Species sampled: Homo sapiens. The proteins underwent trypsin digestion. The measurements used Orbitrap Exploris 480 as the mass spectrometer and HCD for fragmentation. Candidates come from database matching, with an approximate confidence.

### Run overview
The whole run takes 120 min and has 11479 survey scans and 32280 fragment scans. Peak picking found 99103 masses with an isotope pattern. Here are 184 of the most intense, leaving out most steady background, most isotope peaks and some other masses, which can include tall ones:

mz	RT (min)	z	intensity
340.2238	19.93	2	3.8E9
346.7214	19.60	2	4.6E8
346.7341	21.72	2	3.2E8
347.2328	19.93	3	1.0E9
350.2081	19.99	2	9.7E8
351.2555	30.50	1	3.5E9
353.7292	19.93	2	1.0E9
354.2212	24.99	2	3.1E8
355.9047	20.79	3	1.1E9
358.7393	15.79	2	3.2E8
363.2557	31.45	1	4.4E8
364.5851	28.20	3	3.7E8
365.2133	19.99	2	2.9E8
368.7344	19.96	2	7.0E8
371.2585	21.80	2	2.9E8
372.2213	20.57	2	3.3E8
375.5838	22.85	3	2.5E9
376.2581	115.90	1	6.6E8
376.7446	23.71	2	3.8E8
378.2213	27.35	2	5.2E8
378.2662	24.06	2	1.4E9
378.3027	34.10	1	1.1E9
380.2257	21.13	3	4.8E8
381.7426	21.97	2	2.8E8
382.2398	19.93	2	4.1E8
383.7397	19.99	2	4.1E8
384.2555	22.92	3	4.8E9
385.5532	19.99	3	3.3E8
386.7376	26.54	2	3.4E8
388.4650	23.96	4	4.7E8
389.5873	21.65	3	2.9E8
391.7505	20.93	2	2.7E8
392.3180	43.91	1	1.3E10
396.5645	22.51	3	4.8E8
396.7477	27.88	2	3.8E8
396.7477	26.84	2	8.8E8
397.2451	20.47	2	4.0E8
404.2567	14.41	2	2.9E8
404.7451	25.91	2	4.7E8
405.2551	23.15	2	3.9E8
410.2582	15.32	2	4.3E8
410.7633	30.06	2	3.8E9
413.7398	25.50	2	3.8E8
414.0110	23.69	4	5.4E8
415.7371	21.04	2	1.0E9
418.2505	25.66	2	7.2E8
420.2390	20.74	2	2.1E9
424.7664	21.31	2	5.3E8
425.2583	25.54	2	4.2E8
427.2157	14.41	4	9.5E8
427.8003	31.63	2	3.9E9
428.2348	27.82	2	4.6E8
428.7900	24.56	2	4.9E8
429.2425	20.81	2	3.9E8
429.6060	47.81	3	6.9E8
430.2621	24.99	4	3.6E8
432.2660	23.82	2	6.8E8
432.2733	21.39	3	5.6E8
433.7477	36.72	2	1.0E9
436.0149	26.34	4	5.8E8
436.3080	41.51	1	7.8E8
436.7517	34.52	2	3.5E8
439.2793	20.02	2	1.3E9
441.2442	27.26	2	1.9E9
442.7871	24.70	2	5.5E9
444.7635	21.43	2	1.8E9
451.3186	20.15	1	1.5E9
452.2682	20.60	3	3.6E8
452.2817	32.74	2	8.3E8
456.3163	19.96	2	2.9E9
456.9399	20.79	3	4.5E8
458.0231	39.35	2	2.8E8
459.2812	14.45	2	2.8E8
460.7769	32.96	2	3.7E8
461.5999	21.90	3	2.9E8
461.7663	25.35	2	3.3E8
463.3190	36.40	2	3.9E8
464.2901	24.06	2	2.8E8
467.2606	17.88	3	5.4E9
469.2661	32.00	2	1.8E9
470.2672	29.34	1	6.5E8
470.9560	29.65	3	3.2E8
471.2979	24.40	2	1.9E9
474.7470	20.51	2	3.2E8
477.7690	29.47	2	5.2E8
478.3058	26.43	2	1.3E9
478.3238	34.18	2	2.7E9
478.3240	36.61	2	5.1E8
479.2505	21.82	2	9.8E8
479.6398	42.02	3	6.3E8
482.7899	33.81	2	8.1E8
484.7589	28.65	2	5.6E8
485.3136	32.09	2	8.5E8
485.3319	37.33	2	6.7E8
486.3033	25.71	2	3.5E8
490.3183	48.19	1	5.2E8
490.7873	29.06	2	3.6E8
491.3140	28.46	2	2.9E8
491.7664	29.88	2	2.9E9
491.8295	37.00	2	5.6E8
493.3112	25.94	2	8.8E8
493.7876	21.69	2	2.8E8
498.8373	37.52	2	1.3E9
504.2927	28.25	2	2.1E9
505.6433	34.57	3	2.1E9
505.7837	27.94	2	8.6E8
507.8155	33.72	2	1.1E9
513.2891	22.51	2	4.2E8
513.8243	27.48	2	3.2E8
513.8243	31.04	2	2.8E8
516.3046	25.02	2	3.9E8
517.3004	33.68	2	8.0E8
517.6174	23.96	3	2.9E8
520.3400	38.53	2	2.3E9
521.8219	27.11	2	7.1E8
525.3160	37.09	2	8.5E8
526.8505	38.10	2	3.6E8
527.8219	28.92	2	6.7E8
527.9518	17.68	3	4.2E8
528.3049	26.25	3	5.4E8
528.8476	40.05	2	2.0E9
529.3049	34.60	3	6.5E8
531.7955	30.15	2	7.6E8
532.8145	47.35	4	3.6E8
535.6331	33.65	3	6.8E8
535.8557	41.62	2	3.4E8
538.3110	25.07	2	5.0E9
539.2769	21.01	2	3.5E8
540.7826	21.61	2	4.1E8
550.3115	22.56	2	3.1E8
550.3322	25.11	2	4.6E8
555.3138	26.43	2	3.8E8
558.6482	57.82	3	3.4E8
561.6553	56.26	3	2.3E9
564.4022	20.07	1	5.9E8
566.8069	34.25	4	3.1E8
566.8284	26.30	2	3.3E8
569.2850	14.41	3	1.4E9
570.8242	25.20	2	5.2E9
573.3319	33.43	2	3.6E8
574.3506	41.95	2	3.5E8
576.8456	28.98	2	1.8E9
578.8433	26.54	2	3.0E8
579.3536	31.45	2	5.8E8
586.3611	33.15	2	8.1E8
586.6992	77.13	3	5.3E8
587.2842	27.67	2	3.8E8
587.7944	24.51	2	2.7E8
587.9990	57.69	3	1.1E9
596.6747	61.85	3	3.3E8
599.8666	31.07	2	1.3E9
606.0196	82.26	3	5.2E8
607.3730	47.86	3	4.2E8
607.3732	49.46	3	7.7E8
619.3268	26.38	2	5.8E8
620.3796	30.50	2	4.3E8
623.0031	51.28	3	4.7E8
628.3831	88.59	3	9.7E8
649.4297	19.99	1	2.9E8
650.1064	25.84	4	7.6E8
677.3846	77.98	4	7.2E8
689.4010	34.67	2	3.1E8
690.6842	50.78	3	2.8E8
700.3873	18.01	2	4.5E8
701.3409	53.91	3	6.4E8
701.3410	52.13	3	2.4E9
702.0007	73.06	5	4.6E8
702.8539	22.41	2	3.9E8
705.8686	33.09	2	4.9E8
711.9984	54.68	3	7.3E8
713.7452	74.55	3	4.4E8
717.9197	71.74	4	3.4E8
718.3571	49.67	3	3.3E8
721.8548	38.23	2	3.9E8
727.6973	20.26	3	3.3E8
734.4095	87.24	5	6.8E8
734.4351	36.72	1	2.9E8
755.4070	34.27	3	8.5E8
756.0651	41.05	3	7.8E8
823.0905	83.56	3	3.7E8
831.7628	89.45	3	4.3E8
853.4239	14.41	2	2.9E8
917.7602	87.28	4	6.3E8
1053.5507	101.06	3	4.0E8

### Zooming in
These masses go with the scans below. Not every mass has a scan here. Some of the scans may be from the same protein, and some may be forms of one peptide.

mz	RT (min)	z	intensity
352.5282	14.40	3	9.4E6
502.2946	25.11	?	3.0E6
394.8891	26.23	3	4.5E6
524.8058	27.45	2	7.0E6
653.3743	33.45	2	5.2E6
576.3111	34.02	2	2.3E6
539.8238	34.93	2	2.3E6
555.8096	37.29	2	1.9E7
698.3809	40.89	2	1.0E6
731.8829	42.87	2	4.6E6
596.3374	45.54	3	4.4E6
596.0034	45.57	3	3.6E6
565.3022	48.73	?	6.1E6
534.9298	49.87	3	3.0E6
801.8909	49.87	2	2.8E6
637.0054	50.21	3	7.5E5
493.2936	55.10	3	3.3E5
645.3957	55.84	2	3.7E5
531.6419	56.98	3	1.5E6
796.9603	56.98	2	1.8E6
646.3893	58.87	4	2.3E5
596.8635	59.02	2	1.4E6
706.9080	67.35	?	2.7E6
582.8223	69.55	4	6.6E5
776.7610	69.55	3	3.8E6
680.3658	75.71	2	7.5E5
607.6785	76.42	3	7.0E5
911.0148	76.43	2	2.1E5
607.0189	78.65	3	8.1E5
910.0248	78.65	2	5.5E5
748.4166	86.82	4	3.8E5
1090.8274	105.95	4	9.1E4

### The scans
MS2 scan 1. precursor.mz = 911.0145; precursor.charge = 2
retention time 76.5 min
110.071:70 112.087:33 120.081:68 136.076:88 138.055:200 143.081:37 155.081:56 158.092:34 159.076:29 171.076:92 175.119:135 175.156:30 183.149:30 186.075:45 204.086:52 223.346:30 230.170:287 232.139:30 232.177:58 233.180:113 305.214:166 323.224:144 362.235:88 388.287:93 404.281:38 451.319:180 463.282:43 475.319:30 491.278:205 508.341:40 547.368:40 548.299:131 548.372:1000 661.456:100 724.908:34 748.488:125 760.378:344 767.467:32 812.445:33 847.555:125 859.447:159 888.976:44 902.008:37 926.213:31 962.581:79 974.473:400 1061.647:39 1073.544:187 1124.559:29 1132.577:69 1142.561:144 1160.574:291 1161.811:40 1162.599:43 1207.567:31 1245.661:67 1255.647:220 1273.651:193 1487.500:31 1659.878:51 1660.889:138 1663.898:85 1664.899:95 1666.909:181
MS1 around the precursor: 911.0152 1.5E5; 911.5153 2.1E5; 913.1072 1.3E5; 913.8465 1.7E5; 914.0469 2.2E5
Identified fragments: y1 = 451.319; y2 = 548.372; y3 = 661.456; y4 = 748.488; y5 = 847.555; y6 = 962.581; y7 = 1061.647; b1 = 362.235; b2 = 491.278; b3 = 548.299; b5 = 760.378; b6 = 859.447; b7 = 974.473; b8 = 1073.544; b9 = 1160.574; b10 = 1273.651; b9-H2O = 1142.561; b10-H2O = 1255.647; a2 = 463.282; a9 = 1132.577; a10 = 1245.661; precursor-H2O²⁺ = 902.008; GP internal = 155.081; cleaved tag = 305.214
Top candidate: [TMTpro]-GEGPDVDVSLPK[TMTpro] (high)
Protein: Neuroblast differentiation-associated protein AHNAK (AHNAK, Q09666)

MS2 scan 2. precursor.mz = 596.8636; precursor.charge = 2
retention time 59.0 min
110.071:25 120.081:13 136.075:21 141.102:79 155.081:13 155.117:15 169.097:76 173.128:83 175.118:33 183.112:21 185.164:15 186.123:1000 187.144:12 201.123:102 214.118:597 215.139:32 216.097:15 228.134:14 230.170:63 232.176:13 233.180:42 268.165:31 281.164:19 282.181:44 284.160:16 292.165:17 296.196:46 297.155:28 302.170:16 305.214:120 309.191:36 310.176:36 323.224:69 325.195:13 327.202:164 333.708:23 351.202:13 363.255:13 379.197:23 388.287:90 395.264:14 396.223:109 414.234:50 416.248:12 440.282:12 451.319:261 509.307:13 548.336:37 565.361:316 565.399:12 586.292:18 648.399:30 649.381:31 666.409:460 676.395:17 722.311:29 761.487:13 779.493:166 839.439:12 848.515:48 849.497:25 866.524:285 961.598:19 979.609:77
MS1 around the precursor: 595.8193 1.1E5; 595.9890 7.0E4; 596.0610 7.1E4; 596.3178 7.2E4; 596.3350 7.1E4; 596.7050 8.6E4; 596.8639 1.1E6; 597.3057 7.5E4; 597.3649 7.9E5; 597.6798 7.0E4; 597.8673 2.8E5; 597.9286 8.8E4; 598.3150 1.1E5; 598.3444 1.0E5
Identified fragments: y1 = 451.319; y2 = 565.361; y3 = 666.409; y4 = 779.493; y5 = 866.524; y6 = 979.609; b2 = 214.118; b3 = 327.202; b4 = 414.234; y2-NH3 = 548.336; y3-H2O = 648.399; y3-NH3 = 649.381; y4-H2O = 761.487; y5-H2O = 848.515; y5-NH3 = 849.497; y6-H2O = 961.598; b3-H2O = 309.191; b3-NH3 = 310.176; b4-H2O = 396.223; b5-H2O = 509.307; a2 = 186.123; LS-CO internal = 173.128; LS-H2O internal = 183.112; LT-CO internal = 187.144; LS internal = 201.123; LT internal = 215.139; TN internal = 216.097; SLT-H2O internal = 284.160; SLT internal = 302.170; cleaved tag = 305.214
Top candidate: NVLSLTNK[TMTpro] (high)
Protein: Integrin beta-1 (ITGB1, P05556)

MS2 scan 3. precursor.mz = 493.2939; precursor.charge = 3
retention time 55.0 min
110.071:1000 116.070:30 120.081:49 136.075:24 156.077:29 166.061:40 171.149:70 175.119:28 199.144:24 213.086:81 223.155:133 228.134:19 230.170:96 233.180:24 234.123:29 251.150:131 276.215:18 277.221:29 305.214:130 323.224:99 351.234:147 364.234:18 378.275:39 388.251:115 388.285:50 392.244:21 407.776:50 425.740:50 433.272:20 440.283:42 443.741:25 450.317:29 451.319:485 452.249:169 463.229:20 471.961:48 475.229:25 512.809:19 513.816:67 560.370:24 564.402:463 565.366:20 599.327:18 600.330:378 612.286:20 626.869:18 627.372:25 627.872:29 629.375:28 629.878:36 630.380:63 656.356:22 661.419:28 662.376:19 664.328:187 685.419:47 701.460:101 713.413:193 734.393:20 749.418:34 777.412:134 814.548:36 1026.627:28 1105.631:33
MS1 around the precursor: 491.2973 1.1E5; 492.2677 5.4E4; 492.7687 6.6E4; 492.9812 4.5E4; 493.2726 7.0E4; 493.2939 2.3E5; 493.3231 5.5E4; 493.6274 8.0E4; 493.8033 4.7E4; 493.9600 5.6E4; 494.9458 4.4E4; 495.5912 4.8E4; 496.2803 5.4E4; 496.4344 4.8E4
Identified fragments: y1 = 451.319; y2 = 564.402; y3 = 701.460; y3²⁺ = 351.234; y4 = 814.548; y4²⁺ = 407.776; y6 = 1026.627; y6²⁺ = 513.816; b1 = 452.249; b3 = 664.328; b4 = 777.412; b3-CH4SO = 600.330; b4-CH4SO = 713.413; a4 = 749.418; precursor-CH4SO³⁺ = 471.961; PD internal = 213.086; LH-CO internal = 223.155; LH internal = 251.150; LHL internal = 364.234; PDLH internal = 463.229; immonium H = 110.071; cleaved tag = 305.214
Top candidate: [TMTpro]-M[Oxidation]PDLHLK[TMTpro] (high)
Protein: Neuroblast differentiation-associated protein AHNAK (AHNAK, Q09666)

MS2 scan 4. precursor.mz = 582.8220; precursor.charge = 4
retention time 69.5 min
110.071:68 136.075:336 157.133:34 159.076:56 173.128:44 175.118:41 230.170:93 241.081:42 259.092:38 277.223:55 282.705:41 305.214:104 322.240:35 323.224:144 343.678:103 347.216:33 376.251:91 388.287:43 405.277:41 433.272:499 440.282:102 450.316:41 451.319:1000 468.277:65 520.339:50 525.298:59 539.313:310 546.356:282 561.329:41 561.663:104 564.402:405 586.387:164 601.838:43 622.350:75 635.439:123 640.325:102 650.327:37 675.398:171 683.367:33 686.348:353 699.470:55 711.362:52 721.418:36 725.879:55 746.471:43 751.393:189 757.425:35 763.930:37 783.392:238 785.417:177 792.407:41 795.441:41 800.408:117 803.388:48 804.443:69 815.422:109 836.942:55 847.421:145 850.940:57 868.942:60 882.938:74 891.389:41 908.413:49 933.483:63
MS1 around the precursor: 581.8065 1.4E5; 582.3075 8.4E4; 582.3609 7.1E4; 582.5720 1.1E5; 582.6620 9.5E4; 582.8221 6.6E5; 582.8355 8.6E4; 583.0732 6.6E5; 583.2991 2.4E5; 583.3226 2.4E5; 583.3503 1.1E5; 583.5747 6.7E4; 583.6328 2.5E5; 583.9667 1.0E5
Identified fragments: y1 = 451.319; y2 = 564.402; y2²⁺ = 282.705; y3 = 635.439; b1 = 433.272; b2 = 546.356; b3 = 675.398; b4 = 804.443; b5 = 933.483; b7²⁺ = 601.838; b9²⁺ = 725.879; b10²⁺ = 783.392; b11²⁺ = 847.421; b12²⁺ = 882.938; y4-NH3 = 746.471; a1 = 405.277; EE-H2O internal = 241.081; EE internal = 259.092; cleaved tag = 305.214
Top candidate: [TMTpro]-QLEEELRTM[Oxidation]DQALK[TMTpro] (high)
Protein: Isoform 2 of Tropomyosin beta chain (TPM2, P07951-2) (or a close relative)

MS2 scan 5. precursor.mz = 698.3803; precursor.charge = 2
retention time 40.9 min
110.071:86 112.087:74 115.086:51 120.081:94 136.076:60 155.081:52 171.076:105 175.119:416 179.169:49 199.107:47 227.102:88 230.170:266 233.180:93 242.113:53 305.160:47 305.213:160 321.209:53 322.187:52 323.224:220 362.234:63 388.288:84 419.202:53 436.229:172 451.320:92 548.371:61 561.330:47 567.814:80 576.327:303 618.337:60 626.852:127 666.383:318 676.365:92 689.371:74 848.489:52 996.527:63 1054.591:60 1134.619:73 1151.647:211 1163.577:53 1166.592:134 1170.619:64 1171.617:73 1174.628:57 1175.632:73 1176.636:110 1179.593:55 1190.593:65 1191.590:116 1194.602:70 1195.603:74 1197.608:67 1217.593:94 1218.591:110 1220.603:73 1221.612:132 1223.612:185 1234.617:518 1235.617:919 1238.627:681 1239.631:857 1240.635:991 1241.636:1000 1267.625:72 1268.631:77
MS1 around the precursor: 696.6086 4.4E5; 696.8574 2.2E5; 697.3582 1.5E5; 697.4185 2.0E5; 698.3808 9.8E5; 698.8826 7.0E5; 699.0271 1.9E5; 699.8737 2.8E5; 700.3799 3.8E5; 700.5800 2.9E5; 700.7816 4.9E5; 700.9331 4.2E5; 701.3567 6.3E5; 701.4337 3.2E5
Identified fragments: y1 = 175.119; y2 = 322.187; y3 = 436.229; y6 = 1054.591; y7 = 1151.647; y7²⁺ = 576.327; y8²⁺ = 626.852; y2-NH3 = 305.160; y3-NH3 = 419.202; y7-NH3 = 1134.619; y7-NH3²⁺ = 567.814; y8-NH3²⁺ = 618.337; b2-H2O = 227.102; precursor-H2O²⁺ = 689.371; immonium R-NH3 = 112.087; immonium F = 120.081; cleaved tag = 305.213
Top candidate: [Acetyl]-TTPGK[TMTpro]ENFR (high)
Protein: Importin subunit alpha-5 (KPNA1, P52294)

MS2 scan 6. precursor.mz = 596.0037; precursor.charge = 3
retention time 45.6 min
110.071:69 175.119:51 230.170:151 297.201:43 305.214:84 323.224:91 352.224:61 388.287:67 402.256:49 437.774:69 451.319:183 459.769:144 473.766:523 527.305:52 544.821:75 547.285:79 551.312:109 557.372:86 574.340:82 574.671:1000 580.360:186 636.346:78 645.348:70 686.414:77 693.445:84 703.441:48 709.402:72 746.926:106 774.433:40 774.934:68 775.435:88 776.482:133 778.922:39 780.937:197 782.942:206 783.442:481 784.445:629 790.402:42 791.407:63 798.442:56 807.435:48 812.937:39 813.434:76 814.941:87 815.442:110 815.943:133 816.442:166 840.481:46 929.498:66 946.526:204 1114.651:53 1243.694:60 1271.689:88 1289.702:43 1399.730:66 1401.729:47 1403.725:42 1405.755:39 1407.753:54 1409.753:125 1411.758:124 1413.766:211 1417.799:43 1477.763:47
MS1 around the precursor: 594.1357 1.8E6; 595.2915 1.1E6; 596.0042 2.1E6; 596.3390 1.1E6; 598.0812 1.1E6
Identified fragments: y1 = 451.319; y2 = 580.360; y3 = 693.445; y4 = 840.481; b3 = 703.441; b3²⁺ = 352.224; b5 = 946.526; b5²⁺ = 473.766; b6²⁺ = 547.285; y4-CH4SO = 776.482; b2-NH3 = 557.372; b3-NH3 = 686.414; b5-NH3 = 929.498; b8-CH4SO = 1271.689; precursor-CH4SO³⁺ = 574.671; cleaved tag = 305.214
Top candidate: [TMTpro]-RIEQDM[Oxidation]LEK[TMTpro] (high)
Protein: Nexilin (NEXN, Q0ZGT2)

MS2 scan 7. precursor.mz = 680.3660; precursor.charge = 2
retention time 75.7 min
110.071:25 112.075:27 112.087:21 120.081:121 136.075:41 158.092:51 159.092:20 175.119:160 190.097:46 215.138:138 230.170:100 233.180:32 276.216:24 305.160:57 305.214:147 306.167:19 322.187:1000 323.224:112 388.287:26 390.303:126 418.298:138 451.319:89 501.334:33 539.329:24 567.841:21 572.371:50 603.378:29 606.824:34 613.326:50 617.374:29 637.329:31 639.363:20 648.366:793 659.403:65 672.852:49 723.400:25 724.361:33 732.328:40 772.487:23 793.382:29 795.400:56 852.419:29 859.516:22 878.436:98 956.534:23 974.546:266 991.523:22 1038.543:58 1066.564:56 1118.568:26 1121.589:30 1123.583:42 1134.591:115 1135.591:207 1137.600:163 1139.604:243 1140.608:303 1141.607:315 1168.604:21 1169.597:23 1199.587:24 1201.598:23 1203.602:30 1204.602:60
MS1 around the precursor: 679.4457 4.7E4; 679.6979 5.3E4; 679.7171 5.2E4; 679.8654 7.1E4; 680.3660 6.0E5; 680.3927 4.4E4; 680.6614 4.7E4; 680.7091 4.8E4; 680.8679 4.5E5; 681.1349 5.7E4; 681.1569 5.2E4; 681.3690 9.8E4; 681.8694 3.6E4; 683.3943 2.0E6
Identified fragments: y1 = 175.119; y2 = 322.187; y5 = 637.329; y6 = 724.361; y7 = 795.400; b1 = 418.298; b4 = 723.400; b7 = 1038.543; y1-NH3 = 158.092; y2-NH3 = 305.160; y8-CH4SO = 878.436; b2-CH4SO = 501.334; b3-CH4SO = 572.371; b4-CH4SO = 659.403; b5-CH4SO = 772.487; b6-CH4SO = 859.516; b7-CH4SO = 974.546; a1 = 390.303; precursor-CH4SO²⁺ = 648.366; immonium R-NH3 = 112.087; immonium F = 120.081; cleaved tag = 305.214
Top candidate: [TMTpro]-LM[Oxidation]ASLSDFR (high)
Protein: Transforming growth factor beta-1-induced transcript 1 protein (TGFB1I1, O43294)

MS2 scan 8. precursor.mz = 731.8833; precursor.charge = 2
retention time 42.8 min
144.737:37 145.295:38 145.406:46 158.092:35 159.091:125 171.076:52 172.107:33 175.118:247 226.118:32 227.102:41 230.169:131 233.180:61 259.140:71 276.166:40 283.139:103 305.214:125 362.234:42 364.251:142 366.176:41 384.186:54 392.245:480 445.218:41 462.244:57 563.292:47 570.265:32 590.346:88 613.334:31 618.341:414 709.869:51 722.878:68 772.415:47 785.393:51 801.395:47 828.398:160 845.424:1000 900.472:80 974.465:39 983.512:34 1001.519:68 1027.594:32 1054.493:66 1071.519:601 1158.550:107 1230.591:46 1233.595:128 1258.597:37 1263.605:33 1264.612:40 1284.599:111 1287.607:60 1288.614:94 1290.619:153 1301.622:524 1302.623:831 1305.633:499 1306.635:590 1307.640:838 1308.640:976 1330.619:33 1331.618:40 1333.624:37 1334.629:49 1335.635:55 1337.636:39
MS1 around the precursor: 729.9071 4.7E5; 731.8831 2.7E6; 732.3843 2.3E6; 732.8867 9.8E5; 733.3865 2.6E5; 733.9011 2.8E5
Identified fragments: y1 = 175.118; y2 = 276.166; y3 = 462.244; y4 = 563.292; y7 = 845.424; y8 = 974.465; y9 = 1071.519; b1 = 392.245; b3 = 618.341; b5 = 772.415; b6 = 900.472; b7 = 1001.519; y1-NH3 = 158.092; y2-NH3 = 259.140; y3-NH3 = 445.218; y6-NH3²⁺ = 366.176; y7-NH3 = 828.398; y9-NH3 = 1054.493; b7-H2O = 983.512; a1 = 364.251; a3 = 590.346; precursor-H2O²⁺ = 722.878; PGQ internal = 283.139; PGQT internal = 384.186; PGQTW internal = 570.265; immonium W = 159.091; cleaved tag = 305.214
Top candidate: [TMTpro]-SPEPGQTWTR (high)
Protein: Neuroblast differentiation-associated protein AHNAK (AHNAK, Q09666)

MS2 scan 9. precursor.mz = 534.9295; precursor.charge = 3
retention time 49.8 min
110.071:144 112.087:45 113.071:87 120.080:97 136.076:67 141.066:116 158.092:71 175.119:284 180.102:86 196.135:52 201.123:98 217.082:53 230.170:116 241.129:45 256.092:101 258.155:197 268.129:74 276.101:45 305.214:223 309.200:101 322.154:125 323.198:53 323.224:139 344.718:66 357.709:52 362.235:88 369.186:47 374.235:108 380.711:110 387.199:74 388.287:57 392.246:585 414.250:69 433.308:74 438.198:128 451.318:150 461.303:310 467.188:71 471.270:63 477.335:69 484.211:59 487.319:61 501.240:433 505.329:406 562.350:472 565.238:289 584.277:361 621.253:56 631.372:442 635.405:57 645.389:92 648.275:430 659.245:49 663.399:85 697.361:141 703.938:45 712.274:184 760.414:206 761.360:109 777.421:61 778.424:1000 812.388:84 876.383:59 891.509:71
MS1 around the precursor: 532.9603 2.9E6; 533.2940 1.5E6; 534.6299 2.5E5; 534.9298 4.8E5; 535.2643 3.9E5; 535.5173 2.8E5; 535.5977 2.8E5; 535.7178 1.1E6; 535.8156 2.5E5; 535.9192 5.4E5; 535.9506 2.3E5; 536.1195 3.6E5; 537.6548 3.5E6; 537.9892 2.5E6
Identified fragments: y1 = 175.119; y2 = 322.154; y4 = 565.238; y5 = 712.274; b1 = 392.246; b2 = 505.329; b3 = 562.350; b4 = 663.399; b5 = 778.424; b6 = 891.509; y1-NH3 = 158.092; y2-CH4SO = 258.155; y3-CH4SO = 387.199; y4-CH4SO = 501.240; y5-CH4SO = 648.275; y6-CH4SO = 761.360; y7-CH4SO = 876.383; b2-H2O = 487.319; b4-H2O = 645.389; b5-H2O = 760.414; a2 = 477.335; a4 = 635.405; TD internal = 217.082; immonium R-NH3 = 112.087; cleaved tag = 305.214
Top candidate: [TMTpro]-SLGTDLM[Oxidation]NEM[Oxidation]R (high)
Protein: Integrin beta-1 (ITGB1, P05556)

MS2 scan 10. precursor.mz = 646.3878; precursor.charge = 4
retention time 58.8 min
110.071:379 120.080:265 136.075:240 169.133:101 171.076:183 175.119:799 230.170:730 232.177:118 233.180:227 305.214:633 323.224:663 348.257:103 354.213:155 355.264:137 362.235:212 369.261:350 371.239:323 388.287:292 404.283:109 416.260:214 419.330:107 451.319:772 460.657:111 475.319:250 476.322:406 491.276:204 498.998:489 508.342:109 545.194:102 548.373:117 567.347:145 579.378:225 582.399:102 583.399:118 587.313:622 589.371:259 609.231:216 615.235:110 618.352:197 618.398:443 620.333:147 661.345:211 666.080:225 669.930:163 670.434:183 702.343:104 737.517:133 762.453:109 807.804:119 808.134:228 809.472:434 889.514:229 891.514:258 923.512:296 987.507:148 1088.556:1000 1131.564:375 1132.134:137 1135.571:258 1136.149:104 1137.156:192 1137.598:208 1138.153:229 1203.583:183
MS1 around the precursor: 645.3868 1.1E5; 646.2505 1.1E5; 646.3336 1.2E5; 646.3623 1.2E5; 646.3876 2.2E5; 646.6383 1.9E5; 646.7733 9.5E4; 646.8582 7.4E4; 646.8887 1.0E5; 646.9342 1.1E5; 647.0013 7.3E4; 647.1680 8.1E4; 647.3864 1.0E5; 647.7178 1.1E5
Identified fragments: y1 = 175.119; y3 = 371.239; y5 = 587.313; y6 = 702.343; y9 = 987.507; y10 = 1088.556; y11 = 1203.583; y14²⁺ = 923.512; b1 = 737.517; b1²⁺ = 369.261; b4³⁺ = 460.657; b5³⁺ = 498.998; b10³⁺ = 666.080; y3-NH3 = 354.213; cleaved tag = 305.214
Top candidate: [TMTpro]-K[TMTpro]PLK[TMTpro]N[Deamidated]TSVVDSEPVR (high)
Protein: Nexilin (NEXN, Q0ZGT2)

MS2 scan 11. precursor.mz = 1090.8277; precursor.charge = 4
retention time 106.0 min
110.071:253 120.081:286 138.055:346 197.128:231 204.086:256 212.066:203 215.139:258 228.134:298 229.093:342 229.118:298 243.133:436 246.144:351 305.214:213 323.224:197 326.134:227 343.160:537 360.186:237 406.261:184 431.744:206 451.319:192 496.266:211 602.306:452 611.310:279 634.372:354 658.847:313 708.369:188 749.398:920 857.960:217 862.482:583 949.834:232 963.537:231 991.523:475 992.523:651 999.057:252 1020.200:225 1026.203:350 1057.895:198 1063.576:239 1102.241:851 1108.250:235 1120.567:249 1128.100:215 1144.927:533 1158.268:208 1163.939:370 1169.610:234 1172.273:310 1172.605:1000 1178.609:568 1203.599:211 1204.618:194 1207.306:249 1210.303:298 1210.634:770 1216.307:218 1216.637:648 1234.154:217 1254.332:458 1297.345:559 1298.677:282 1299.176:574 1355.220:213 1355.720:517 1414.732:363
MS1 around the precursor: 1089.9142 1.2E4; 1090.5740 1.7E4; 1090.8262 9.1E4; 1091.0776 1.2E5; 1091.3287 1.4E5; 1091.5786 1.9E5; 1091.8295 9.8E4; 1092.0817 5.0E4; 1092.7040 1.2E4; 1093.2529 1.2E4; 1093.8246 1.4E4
Identified fragments: y2 = 246.144; y3 = 360.186; y10 = 1172.605; b1 = 406.261; b3 = 634.372; b4 = 749.398; b5 = 862.482; b6 = 991.523; b7 = 1120.567; b17²⁺ = 1234.154; b18²⁺ = 1298.677; b19²⁺ = 1355.220; y2-H2O = 228.134; y2-NH3 = 229.118; y3-NH3 = 343.160; b8-H2O = 1203.599; b20-H2O²⁺ = 1414.732; immonium H = 110.071; cleaved tag = 305.214; b18²⁺ 13C = 1299.176; b19²⁺ 13C = 1355.720
Top candidate: [TMTpro]-TIDDLEETLASAK[TMTpro]EENVEIHQTLDQTLLELNNL (fairly high)
Protein: Isoform 2 of Tropomyosin beta chain (TPM2, P07951-2) (or a close relative)

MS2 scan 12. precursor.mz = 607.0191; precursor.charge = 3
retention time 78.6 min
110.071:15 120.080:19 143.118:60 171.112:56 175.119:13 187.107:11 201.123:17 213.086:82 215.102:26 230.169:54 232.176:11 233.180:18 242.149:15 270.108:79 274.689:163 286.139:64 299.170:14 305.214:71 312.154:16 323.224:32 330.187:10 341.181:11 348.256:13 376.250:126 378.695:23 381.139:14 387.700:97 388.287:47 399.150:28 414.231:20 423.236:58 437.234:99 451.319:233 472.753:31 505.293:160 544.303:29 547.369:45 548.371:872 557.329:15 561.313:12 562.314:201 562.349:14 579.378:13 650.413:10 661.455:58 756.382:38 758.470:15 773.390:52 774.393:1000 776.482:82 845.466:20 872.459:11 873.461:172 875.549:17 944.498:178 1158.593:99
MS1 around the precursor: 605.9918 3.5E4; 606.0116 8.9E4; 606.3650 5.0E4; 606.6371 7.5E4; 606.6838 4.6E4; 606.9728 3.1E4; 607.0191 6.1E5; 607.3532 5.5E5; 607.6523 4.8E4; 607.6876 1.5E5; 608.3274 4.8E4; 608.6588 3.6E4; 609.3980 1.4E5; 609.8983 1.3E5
Identified fragments: y1 = 451.319; y2 = 548.371; y2²⁺ = 274.689; y3 = 661.455; y4 = 776.482; y5 = 875.549; b1 = 376.250; b2 = 505.293; b3 = 562.314; b5 = 774.393; b6 = 873.461; b7 = 944.498; b9 = 1158.593; y4-H2O = 758.470; b3-H2O = 544.303; b5-H2O = 756.382; a1 = 348.256; a6 = 845.466; VA-CO internal = 143.118; VA internal = 171.112; DV-CO internal = 187.107; PD internal = 213.086; DV internal = 215.102; GPD internal = 270.108; DVA internal = 286.139; PDV internal = 312.154; EGPD internal = 399.150; cleaved tag = 305.214
Top candidate: [TMTpro]-AEGPDVAVDLPK[TMTpro] (high)
Protein: Neuroblast differentiation-associated protein AHNAK (AHNAK, Q09666)

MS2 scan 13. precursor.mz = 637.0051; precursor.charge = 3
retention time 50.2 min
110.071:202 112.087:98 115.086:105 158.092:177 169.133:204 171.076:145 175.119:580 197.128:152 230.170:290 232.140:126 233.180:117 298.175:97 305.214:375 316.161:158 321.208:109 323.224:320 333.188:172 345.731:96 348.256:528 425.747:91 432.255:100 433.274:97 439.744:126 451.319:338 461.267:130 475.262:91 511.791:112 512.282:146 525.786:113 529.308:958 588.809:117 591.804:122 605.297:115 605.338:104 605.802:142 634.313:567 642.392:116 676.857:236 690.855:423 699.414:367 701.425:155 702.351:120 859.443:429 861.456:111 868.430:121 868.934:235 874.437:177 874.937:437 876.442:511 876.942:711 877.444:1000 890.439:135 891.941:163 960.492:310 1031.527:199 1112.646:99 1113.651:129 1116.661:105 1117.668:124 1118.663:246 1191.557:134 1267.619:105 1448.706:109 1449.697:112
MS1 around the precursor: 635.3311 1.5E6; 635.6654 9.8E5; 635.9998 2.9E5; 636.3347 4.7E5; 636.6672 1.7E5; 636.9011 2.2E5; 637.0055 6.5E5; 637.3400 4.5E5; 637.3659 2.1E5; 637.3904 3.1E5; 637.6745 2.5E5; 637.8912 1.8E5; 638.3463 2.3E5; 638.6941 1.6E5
Identified fragments: y1 = 175.119; y2 = 232.140; y3 = 333.188; y4 = 432.255; y5 = 529.308; y6 = 642.392; y7 = 699.414; y8 = 859.443; y9 = 960.492; y10 = 1031.527; y11 = 1191.557; y14 = 1448.706; b5²⁺ = 439.744; b6²⁺ = 475.262; b7²⁺ = 525.786; b8²⁺ = 605.802; b9 = 1267.619; b9²⁺ = 634.313; b10²⁺ = 690.855; y1-NH3 = 158.092; y3-NH3 = 316.161; y5-NH3 = 512.282; b4-NH3 = 701.425; b5-NH3 = 861.456; PV-CO internal = 169.133; PV internal = 197.128; PVT internal = 298.175; immonium R-NH3 = 112.087; cleaved tag = 305.214
Top candidate: [TMTpro]-RGSLC[Carbamidomethyl]ATC[Carbamidomethyl]GLPVTGR (high)
Protein: Transforming growth factor beta-1-induced transcript 1 protein (TGFB1I1, O43294)

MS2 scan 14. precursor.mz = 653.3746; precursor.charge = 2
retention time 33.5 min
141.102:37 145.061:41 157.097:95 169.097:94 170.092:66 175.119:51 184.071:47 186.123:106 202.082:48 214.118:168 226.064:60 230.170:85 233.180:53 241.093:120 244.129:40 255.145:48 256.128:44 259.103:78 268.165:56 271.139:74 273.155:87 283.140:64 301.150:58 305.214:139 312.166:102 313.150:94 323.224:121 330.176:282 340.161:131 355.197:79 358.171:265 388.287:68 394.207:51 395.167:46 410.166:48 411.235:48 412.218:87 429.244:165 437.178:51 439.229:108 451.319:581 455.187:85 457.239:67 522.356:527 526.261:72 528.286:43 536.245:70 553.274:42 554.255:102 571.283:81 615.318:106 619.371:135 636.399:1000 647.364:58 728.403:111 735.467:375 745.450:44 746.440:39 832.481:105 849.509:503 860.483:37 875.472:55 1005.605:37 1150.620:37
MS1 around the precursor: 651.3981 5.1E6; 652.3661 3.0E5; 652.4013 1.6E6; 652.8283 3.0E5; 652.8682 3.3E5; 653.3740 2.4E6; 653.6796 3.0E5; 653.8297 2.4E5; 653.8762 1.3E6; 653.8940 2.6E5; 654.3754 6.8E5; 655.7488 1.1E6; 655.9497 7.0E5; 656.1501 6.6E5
Identified fragments: y1 = 451.319; y2 = 522.356; y3 = 636.399; y4 = 735.467; y5 = 849.509; y7 = 1005.605; b2 = 157.097; b3 = 214.118; b4 = 301.150; b5 = 358.171; b6 = 457.239; b7 = 571.283; y3-NH3 = 619.371; y5-NH3 = 832.481; b4-H2O = 283.140; b5-H2O = 340.161; b6-H2O = 439.229; b7-H2O = 553.274; b7-NH3 = 554.255; a3 = 186.123; a4 = 273.155; a5 = 330.176; a6 = 429.244; GS internal = 145.061; GGS-H2O internal = 184.071; GGS internal = 202.082; SGV internal = 244.129; GGSG internal = 259.103; GVN internal = 271.139; cleaved tag = 305.214
Top candidate: VGGSGVNVNAK[TMTpro] (high)
Protein: Neuroblast differentiation-associated protein AHNAK (AHNAK, Q09666)

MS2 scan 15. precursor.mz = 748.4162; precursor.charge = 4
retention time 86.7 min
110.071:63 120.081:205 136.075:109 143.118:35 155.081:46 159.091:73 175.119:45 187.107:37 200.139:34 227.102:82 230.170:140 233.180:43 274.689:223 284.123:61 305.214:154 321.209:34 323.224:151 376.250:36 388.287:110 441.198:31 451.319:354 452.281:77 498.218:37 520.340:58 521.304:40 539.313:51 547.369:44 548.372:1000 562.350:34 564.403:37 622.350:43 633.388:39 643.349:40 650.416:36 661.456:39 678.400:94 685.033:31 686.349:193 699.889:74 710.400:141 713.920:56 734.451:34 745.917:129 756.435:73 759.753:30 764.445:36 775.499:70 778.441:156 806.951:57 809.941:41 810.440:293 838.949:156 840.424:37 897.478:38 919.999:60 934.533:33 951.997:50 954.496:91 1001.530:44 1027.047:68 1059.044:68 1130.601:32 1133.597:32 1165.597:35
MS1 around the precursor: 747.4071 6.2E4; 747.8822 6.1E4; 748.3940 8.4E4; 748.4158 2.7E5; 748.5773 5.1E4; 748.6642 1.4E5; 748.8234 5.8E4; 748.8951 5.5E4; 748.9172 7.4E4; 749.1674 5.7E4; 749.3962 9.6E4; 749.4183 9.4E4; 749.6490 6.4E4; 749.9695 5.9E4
Identified fragments: y1 = 451.319; y2 = 548.372; y2²⁺ = 274.689; y3 = 661.456; y4 = 775.499; b1 = 452.281; b2 = 539.313; b3 = 686.349; b5 = 840.424; b7²⁺ = 710.400; b8²⁺ = 745.917; b9²⁺ = 810.440; b10²⁺ = 838.949; b12²⁺ = 951.997; b13²⁺ = 1001.530; b14²⁺ = 1059.044; b16²⁺ = 1165.597; b2-H2O = 521.304; b3-CH4SO = 622.350; PG internal = 155.081; PE internal = 227.102; EGP internal = 284.123; PEVD internal = 441.198; K[TMTpro]AE internal = 633.388; PGFK[TMTpro] internal = 734.451; PGFK[TMTpro]AE internal = 934.533; immonium F = 120.081; cleaved tag = 305.214
Top candidate: [TMTpro]-FSM[Oxidation]PGFK[TMTpro]AEGPEVDVNLPK[TMTpro] (high)
Protein: Neuroblast differentiation-associated protein AHNAK (AHNAK, Q09666)

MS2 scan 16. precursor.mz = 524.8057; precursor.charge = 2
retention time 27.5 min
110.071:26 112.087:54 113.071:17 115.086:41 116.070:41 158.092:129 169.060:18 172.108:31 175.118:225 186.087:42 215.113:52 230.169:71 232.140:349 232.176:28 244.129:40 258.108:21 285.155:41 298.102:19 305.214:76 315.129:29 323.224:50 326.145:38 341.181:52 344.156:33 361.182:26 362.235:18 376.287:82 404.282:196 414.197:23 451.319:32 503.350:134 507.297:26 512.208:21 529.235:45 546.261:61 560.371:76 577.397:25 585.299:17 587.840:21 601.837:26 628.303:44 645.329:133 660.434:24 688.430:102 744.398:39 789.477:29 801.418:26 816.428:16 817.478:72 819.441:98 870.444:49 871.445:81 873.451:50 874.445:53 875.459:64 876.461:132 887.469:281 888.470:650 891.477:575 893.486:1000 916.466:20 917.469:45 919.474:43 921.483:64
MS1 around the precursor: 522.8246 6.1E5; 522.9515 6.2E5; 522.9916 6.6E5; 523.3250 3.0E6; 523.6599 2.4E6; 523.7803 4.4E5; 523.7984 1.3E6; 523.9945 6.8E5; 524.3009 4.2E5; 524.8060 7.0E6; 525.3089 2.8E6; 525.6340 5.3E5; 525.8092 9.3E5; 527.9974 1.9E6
Identified fragments: y1 = 175.118; y2 = 232.140; y3 = 361.182; y5 = 546.261; y6 = 645.329; b1 = 404.282; b2 = 503.350; b3 = 560.371; b4 = 688.430; b5 = 817.478; y1-NH3 = 158.092; y2-NH3 = 215.113; y3-NH3 = 344.156; y5-NH3 = 529.235; y6-NH3 = 628.303; a1 = 376.287; a4 = 660.434; a5 = 789.477; VGQ internal = 285.155; GQQ[Deamidated] internal = 315.129; VGQQ[Deamidated] internal = 414.197; immonium R-NH3 = 112.087; cleaved tag = 305.214
Top candidate: [TMTpro]-VVGQQ[Deamidated]GR (high)
Protein: Tripeptidyl-peptidase 1 (TPP1, O14773)

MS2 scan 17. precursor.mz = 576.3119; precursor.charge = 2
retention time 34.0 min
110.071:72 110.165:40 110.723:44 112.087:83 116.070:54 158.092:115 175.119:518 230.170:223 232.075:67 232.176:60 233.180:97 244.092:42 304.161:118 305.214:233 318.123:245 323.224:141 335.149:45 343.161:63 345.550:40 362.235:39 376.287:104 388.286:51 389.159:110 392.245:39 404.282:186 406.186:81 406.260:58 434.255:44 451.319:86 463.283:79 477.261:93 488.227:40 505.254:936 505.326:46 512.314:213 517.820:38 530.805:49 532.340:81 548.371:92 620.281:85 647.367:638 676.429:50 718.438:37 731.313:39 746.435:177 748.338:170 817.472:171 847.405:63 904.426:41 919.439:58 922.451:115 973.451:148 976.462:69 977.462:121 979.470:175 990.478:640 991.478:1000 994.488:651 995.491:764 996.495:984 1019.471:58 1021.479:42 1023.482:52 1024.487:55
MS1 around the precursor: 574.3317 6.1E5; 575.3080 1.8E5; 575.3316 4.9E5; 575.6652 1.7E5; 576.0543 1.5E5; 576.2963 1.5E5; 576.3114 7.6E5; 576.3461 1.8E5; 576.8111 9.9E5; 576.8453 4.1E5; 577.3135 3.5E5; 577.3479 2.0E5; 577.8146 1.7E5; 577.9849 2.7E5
Identified fragments: y1 = 175.119; y2 = 335.149; y3 = 406.186; y4 = 505.254; y5 = 620.281; y6 = 748.338; b1 = 404.282; b2 = 532.340; b3 = 647.367; b4 = 746.435; b5 = 817.472; y1-NH3 = 158.092; y2-NH3 = 318.123; y3-NH3 = 389.159; y4-NH3 = 488.227; y6-NH3 = 731.313; a1 = 376.287; a4 = 718.438; QDV internal = 343.161; immonium R-NH3 = 112.087; cleaved tag = 305.214
Top candidate: [TMTpro]-VQDVAC[Carbamidomethyl]R (high)
Protein: Stabilin-1 (STAB1, Q9NY15)

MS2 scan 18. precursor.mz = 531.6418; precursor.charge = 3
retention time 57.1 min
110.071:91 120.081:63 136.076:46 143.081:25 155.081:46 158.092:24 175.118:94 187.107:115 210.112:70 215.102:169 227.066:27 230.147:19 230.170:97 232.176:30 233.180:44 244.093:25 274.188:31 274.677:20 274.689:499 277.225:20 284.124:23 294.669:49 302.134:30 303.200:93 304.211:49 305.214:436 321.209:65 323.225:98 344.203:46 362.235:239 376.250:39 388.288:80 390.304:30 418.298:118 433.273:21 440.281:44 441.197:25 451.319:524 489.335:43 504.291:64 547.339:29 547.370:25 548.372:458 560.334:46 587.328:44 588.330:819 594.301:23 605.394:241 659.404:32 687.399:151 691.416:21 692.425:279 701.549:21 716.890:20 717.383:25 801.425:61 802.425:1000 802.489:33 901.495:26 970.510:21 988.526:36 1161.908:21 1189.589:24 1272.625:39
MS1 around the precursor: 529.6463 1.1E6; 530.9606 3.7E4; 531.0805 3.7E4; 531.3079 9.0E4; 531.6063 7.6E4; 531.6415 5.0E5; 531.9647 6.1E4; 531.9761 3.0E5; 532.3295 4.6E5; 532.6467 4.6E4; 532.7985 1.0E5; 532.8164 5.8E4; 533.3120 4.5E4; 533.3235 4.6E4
Identified fragments: y1 = 451.319; y2 = 548.372; y2²⁺ = 274.689; y3 = 605.394; y3²⁺ = 303.200; y4 = 692.425; b1 = 362.235; b3 = 588.330; b4 = 687.399; b5 = 802.425; b6 = 901.495; b7 = 988.526; b7-H2O = 970.510; a3 = 560.334; a4 = 659.404; GP internal = 155.081; VS internal = 187.107; VD internal = 215.102; DVS-H2O internal = 284.124; DVS internal = 302.134; PEVD internal = 441.197; cleaved tag = 305.214
Top candidate: [TMTpro]-GPEVDVSGPK[TMTpro] (high)
Protein: Neuroblast differentiation-associated protein AHNAK (AHNAK, Q09666)

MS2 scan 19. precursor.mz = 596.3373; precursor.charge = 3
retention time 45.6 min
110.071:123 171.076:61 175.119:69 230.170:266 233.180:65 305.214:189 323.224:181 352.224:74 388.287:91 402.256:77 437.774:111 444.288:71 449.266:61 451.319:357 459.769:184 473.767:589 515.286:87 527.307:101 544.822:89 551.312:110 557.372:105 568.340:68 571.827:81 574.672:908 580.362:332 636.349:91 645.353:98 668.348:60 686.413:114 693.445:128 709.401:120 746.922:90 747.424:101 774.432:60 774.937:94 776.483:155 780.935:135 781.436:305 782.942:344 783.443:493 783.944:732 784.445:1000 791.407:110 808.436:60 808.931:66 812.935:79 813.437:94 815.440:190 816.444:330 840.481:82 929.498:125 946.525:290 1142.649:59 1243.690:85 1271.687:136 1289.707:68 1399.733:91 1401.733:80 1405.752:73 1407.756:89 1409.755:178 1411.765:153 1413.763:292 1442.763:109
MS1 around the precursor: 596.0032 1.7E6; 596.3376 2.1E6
Identified fragments: y1 = 451.319; y2 = 580.362; y3 = 693.445; y4 = 840.481; b3²⁺ = 352.224; b5 = 946.525; b5²⁺ = 473.767; b8²⁺ = 668.348; y4-CH4SO = 776.483; b2-NH3 = 557.372; b3-NH3 = 686.413; b5-NH3 = 929.498; b7-CH4SO = 1142.649; b8-CH4SO = 1271.687; precursor-CH4SO³⁺ = 574.672; cleaved tag = 305.214
Top candidate: [TMTpro]-RIEQDM[Oxidation]LEK[TMTpro] as its M+1 isotope (high)
Protein: Nexilin (NEXN, Q0ZGT2)

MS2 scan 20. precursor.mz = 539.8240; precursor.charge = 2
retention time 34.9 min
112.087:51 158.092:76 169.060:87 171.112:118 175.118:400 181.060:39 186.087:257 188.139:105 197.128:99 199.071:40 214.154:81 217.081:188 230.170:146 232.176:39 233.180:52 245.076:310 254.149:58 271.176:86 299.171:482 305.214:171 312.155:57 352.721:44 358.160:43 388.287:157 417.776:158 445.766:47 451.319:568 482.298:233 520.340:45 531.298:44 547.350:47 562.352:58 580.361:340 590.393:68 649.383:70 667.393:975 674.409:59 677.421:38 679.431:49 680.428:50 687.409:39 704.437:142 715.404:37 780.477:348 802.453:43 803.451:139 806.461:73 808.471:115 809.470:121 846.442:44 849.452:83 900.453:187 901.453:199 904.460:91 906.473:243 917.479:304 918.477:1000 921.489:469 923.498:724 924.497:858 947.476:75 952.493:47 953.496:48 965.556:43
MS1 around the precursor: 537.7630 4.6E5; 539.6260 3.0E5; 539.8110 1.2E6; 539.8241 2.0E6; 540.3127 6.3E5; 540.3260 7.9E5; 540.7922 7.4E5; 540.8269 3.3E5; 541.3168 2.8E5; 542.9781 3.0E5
Identified fragments: y1 = 451.319; y2 = 580.361; y3 = 667.393; y4 = 780.477; y6 = 965.556; b2 = 171.112; b3 = 299.171; y2-H2O = 562.352; y3-H2O = 649.383; y5-H2O²⁺ = 445.766; a3 = 271.176; cleaved tag = 305.214
Top candidate: IGQLSEK[TMTpro] (high)
Protein: Nexilin (NEXN, Q0ZGT2) (or a close relative)

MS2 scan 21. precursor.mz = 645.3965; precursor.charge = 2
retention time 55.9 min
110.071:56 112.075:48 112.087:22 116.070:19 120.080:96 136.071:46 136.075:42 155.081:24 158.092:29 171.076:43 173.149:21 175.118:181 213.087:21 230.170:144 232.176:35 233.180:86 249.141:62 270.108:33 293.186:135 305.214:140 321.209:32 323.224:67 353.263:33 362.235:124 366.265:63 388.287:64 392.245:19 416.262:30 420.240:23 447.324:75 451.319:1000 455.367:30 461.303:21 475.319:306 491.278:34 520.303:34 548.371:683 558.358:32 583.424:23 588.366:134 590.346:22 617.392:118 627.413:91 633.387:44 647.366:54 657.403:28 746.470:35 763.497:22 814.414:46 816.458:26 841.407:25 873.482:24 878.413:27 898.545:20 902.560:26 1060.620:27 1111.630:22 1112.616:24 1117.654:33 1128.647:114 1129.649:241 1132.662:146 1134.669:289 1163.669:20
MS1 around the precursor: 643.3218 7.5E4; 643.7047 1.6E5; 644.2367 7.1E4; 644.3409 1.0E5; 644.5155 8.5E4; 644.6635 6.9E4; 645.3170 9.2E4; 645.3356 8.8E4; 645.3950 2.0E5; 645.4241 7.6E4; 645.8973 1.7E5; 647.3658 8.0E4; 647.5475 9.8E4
Identified fragments: y1 = 175.118; y3 = 416.262; y5 = 657.403; y7 = 898.545; b1 = 392.245; b2 = 520.303; b3 = 633.387; b4 = 746.470; y1-NH3 = 158.092; immonium R-NH3 = 112.087; cleaved tag = 305.214
Top candidate: [TMTpro]-SQLLQQLR (low); else [TMTpro]-SQLIQQLR (low)
Leucine and isoleucine cannot be told apart here.
Protein: Dynein axonemal assembly factor 8 (DNAAF8, Q8IYS4) (or a close relative), if the peptide is right

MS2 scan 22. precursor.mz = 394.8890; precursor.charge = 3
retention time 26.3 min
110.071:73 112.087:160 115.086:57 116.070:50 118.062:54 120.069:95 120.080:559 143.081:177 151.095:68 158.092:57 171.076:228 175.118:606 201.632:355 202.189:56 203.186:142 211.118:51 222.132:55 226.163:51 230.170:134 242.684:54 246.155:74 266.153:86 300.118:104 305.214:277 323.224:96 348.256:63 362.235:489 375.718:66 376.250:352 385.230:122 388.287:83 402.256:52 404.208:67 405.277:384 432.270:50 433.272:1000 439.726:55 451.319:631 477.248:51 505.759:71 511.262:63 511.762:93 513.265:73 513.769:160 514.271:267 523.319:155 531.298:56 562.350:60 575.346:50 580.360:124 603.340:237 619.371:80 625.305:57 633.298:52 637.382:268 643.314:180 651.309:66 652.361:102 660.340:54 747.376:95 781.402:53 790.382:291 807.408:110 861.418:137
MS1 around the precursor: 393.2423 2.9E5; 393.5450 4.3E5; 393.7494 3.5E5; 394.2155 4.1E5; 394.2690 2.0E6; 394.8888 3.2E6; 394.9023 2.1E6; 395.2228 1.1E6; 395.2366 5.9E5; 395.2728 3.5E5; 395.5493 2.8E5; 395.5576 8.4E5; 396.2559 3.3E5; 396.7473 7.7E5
Identified fragments: y1 = 175.118; y3 = 402.256; y3²⁺ = 201.632; y4 = 531.298; y4²⁺ = 266.153; y5 = 660.340; y6 = 807.408; y6²⁺ = 404.208; b1 = 376.250; b2 = 523.319; b3 = 652.361; b4 = 781.402; y1-NH3 = 158.092; y3-NH3 = 385.230; y4-NH3 = 514.271; y5-NH3 = 643.314; y6-NH3 = 790.382; a1 = 348.256; immonium R-NH3 = 112.087; immonium F = 120.080; cleaved tag = 305.214
Top candidate: [TMTpro]-AFEEARR (high)
Protein: Nexilin (NEXN, Q0ZGT2) (or a close relative)

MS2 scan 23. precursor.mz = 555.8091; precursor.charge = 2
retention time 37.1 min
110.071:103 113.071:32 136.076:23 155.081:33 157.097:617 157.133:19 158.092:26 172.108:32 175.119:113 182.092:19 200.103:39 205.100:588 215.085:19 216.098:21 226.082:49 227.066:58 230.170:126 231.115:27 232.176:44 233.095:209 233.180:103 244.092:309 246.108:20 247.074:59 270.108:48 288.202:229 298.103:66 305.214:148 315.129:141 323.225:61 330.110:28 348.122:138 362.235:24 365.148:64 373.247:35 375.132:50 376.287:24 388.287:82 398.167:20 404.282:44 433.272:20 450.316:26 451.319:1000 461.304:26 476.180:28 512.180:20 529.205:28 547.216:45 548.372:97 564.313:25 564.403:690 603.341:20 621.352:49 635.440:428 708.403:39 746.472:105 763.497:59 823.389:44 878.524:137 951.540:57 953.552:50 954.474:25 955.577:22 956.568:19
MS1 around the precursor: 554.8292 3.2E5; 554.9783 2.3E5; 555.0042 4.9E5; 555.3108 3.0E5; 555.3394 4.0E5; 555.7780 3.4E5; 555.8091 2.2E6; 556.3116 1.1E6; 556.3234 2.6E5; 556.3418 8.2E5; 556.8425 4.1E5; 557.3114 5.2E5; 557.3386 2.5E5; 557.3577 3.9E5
Relative to scan 4, this peptide measures about 1217.66 Da lighter. The peaks in common include scan 4's y1, y2 and y3.
Identified fragments: y1 = 451.319; y2 = 564.403; y3 = 635.440; y4 = 763.497; y5 = 878.524; b2 = 233.095; b3 = 348.122; b4 = 476.180; b5 = 547.216; y4-NH3 = 746.472; b2-H2O = 215.085; b3-H2O = 330.110; b5-H2O = 529.205; a2 = 205.100; QA-CO internal = 172.108; QA internal = 200.103; DQ-CO internal = 216.098; DQ internal = 244.092; MD internal = 247.074; DQA internal = 315.129; MDQ internal = 375.132; cleaved tag = 305.214
Top candidate: TMDQALK[TMTpro] (high)
Protein: Isoform 2 of Tropomyosin beta chain (TPM2, P07951-2) (or a close relative)

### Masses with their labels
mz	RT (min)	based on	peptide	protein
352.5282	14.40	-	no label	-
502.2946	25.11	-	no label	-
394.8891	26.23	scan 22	[TMTpro]-AFEEARR	NEXN (or a close relative)
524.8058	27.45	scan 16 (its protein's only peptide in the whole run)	[TMTpro]-VVGQQ[Deamidated]GR	TPP1 (rests on one peptide)
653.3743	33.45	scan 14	VGGSGVNVNAK[TMTpro]	AHNAK
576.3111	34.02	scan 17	[TMTpro]-VQDVAC[Carbamidomethyl]R	STAB1
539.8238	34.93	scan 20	IGQLSEK[TMTpro]	NEXN (or a close relative)
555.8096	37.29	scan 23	TMDQALK[TMTpro]	TPM2 (or a close relative)
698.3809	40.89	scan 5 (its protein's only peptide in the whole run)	[Acetyl]-TTPGK[TMTpro]ENFR	KPNA1 (rests on one peptide)
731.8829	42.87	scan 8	[TMTpro]-SPEPGQTWTR	AHNAK
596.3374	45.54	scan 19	[TMTpro]-RIEQDM[Oxidation]LEK[TMTpro] as its M+1 isotope	NEXN
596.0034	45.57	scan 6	[TMTpro]-RIEQDM[Oxidation]LEK[TMTpro]	NEXN
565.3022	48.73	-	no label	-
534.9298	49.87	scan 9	[TMTpro]-SLGTDLM[Oxidation]NEM[Oxidation]R	ITGB1
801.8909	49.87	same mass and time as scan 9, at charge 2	[TMTpro]-SLGTDLM[Oxidation]NEM[Oxidation]R	ITGB1
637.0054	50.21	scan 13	[TMTpro]-RGSLC[Carbamidomethyl]ATC[Carbamidomethyl]GLPVTGR	TGFB1I1
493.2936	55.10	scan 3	[TMTpro]-M[Oxidation]PDLHLK[TMTpro]	AHNAK
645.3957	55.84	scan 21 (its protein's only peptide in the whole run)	[TMTpro]-SQLLQQLR (only a guess)	DNAAF8 (or a close relative), if the peptide is right (rests on one peptide)
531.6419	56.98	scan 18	[TMTpro]-GPEVDVSGPK[TMTpro]	AHNAK
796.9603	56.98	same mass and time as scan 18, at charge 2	[TMTpro]-GPEVDVSGPK[TMTpro]	AHNAK
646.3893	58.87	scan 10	[TMTpro]-K[TMTpro]PLK[TMTpro]N[Deamidated]TSVVDSEPVR	NEXN
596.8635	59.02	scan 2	NVLSLTNK[TMTpro]	ITGB1
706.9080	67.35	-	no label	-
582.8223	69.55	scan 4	[TMTpro]-QLEEELRTM[Oxidation]DQALK[TMTpro]	TPM2 (or a close relative)
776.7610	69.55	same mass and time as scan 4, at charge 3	[TMTpro]-QLEEELRTM[Oxidation]DQALK[TMTpro]	TPM2 (or a close relative)
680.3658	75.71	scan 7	[TMTpro]-LM[Oxidation]ASLSDFR	TGFB1I1
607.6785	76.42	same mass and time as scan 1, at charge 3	[TMTpro]-GEGPDVDVSLPK[TMTpro]	AHNAK
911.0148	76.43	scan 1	[TMTpro]-GEGPDVDVSLPK[TMTpro]	AHNAK
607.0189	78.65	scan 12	[TMTpro]-AEGPDVAVDLPK[TMTpro]	AHNAK
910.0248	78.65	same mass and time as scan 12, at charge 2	[TMTpro]-AEGPDVAVDLPK[TMTpro]	AHNAK
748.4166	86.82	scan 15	[TMTpro]-FSM[Oxidation]PGFK[TMTpro]AEGPEVDVNLPK[TMTpro]	AHNAK
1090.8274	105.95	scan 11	[TMTpro]-TIDDLEETLASAK[TMTpro]EENVEIHQTLDQTLLELNNL	TPM2 (or a close relative)

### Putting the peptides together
- Scans 1, 3, 8, 12, 14, 15 and 18: 7 peptides of Neuroblast differentiation-associated protein AHNAK (AHNAK, Q09666). These scans cover residues 93-102, 253-263, 885-903, 3331-3340, 3489-3500, 4119-4125 and 4795-4806 of its 5890 residues.
- Scans 2 and 9: 2 peptides of Integrin beta-1 (ITGB1, P05556). These scans cover residues 164-174 and 221-228 of its 798 residues.
- Scans 4, 11 and 23: 3 peptides of Isoform 2 of Tropomyosin beta chain (TPM2, P07951-2). These scans cover residues 192-205 and 252-284 of its 284 residues. Each could also come from a close relative.
- Scans 6, 10, 19, 20 and 22: 4 peptides of Nexilin (NEXN, Q0ZGT2). These scans cover residues 128-136, 280-286, 455-461 and 586-600 of its 675 residues. 2 of the peptides could also come from a close relative.
- Scans 7 and 13: 2 peptides of Transforming growth factor beta-1-induced transcript 1 protein (TGFB1I1, O43294). These scans cover residues 161-169 and 401-415 of its 461 residues.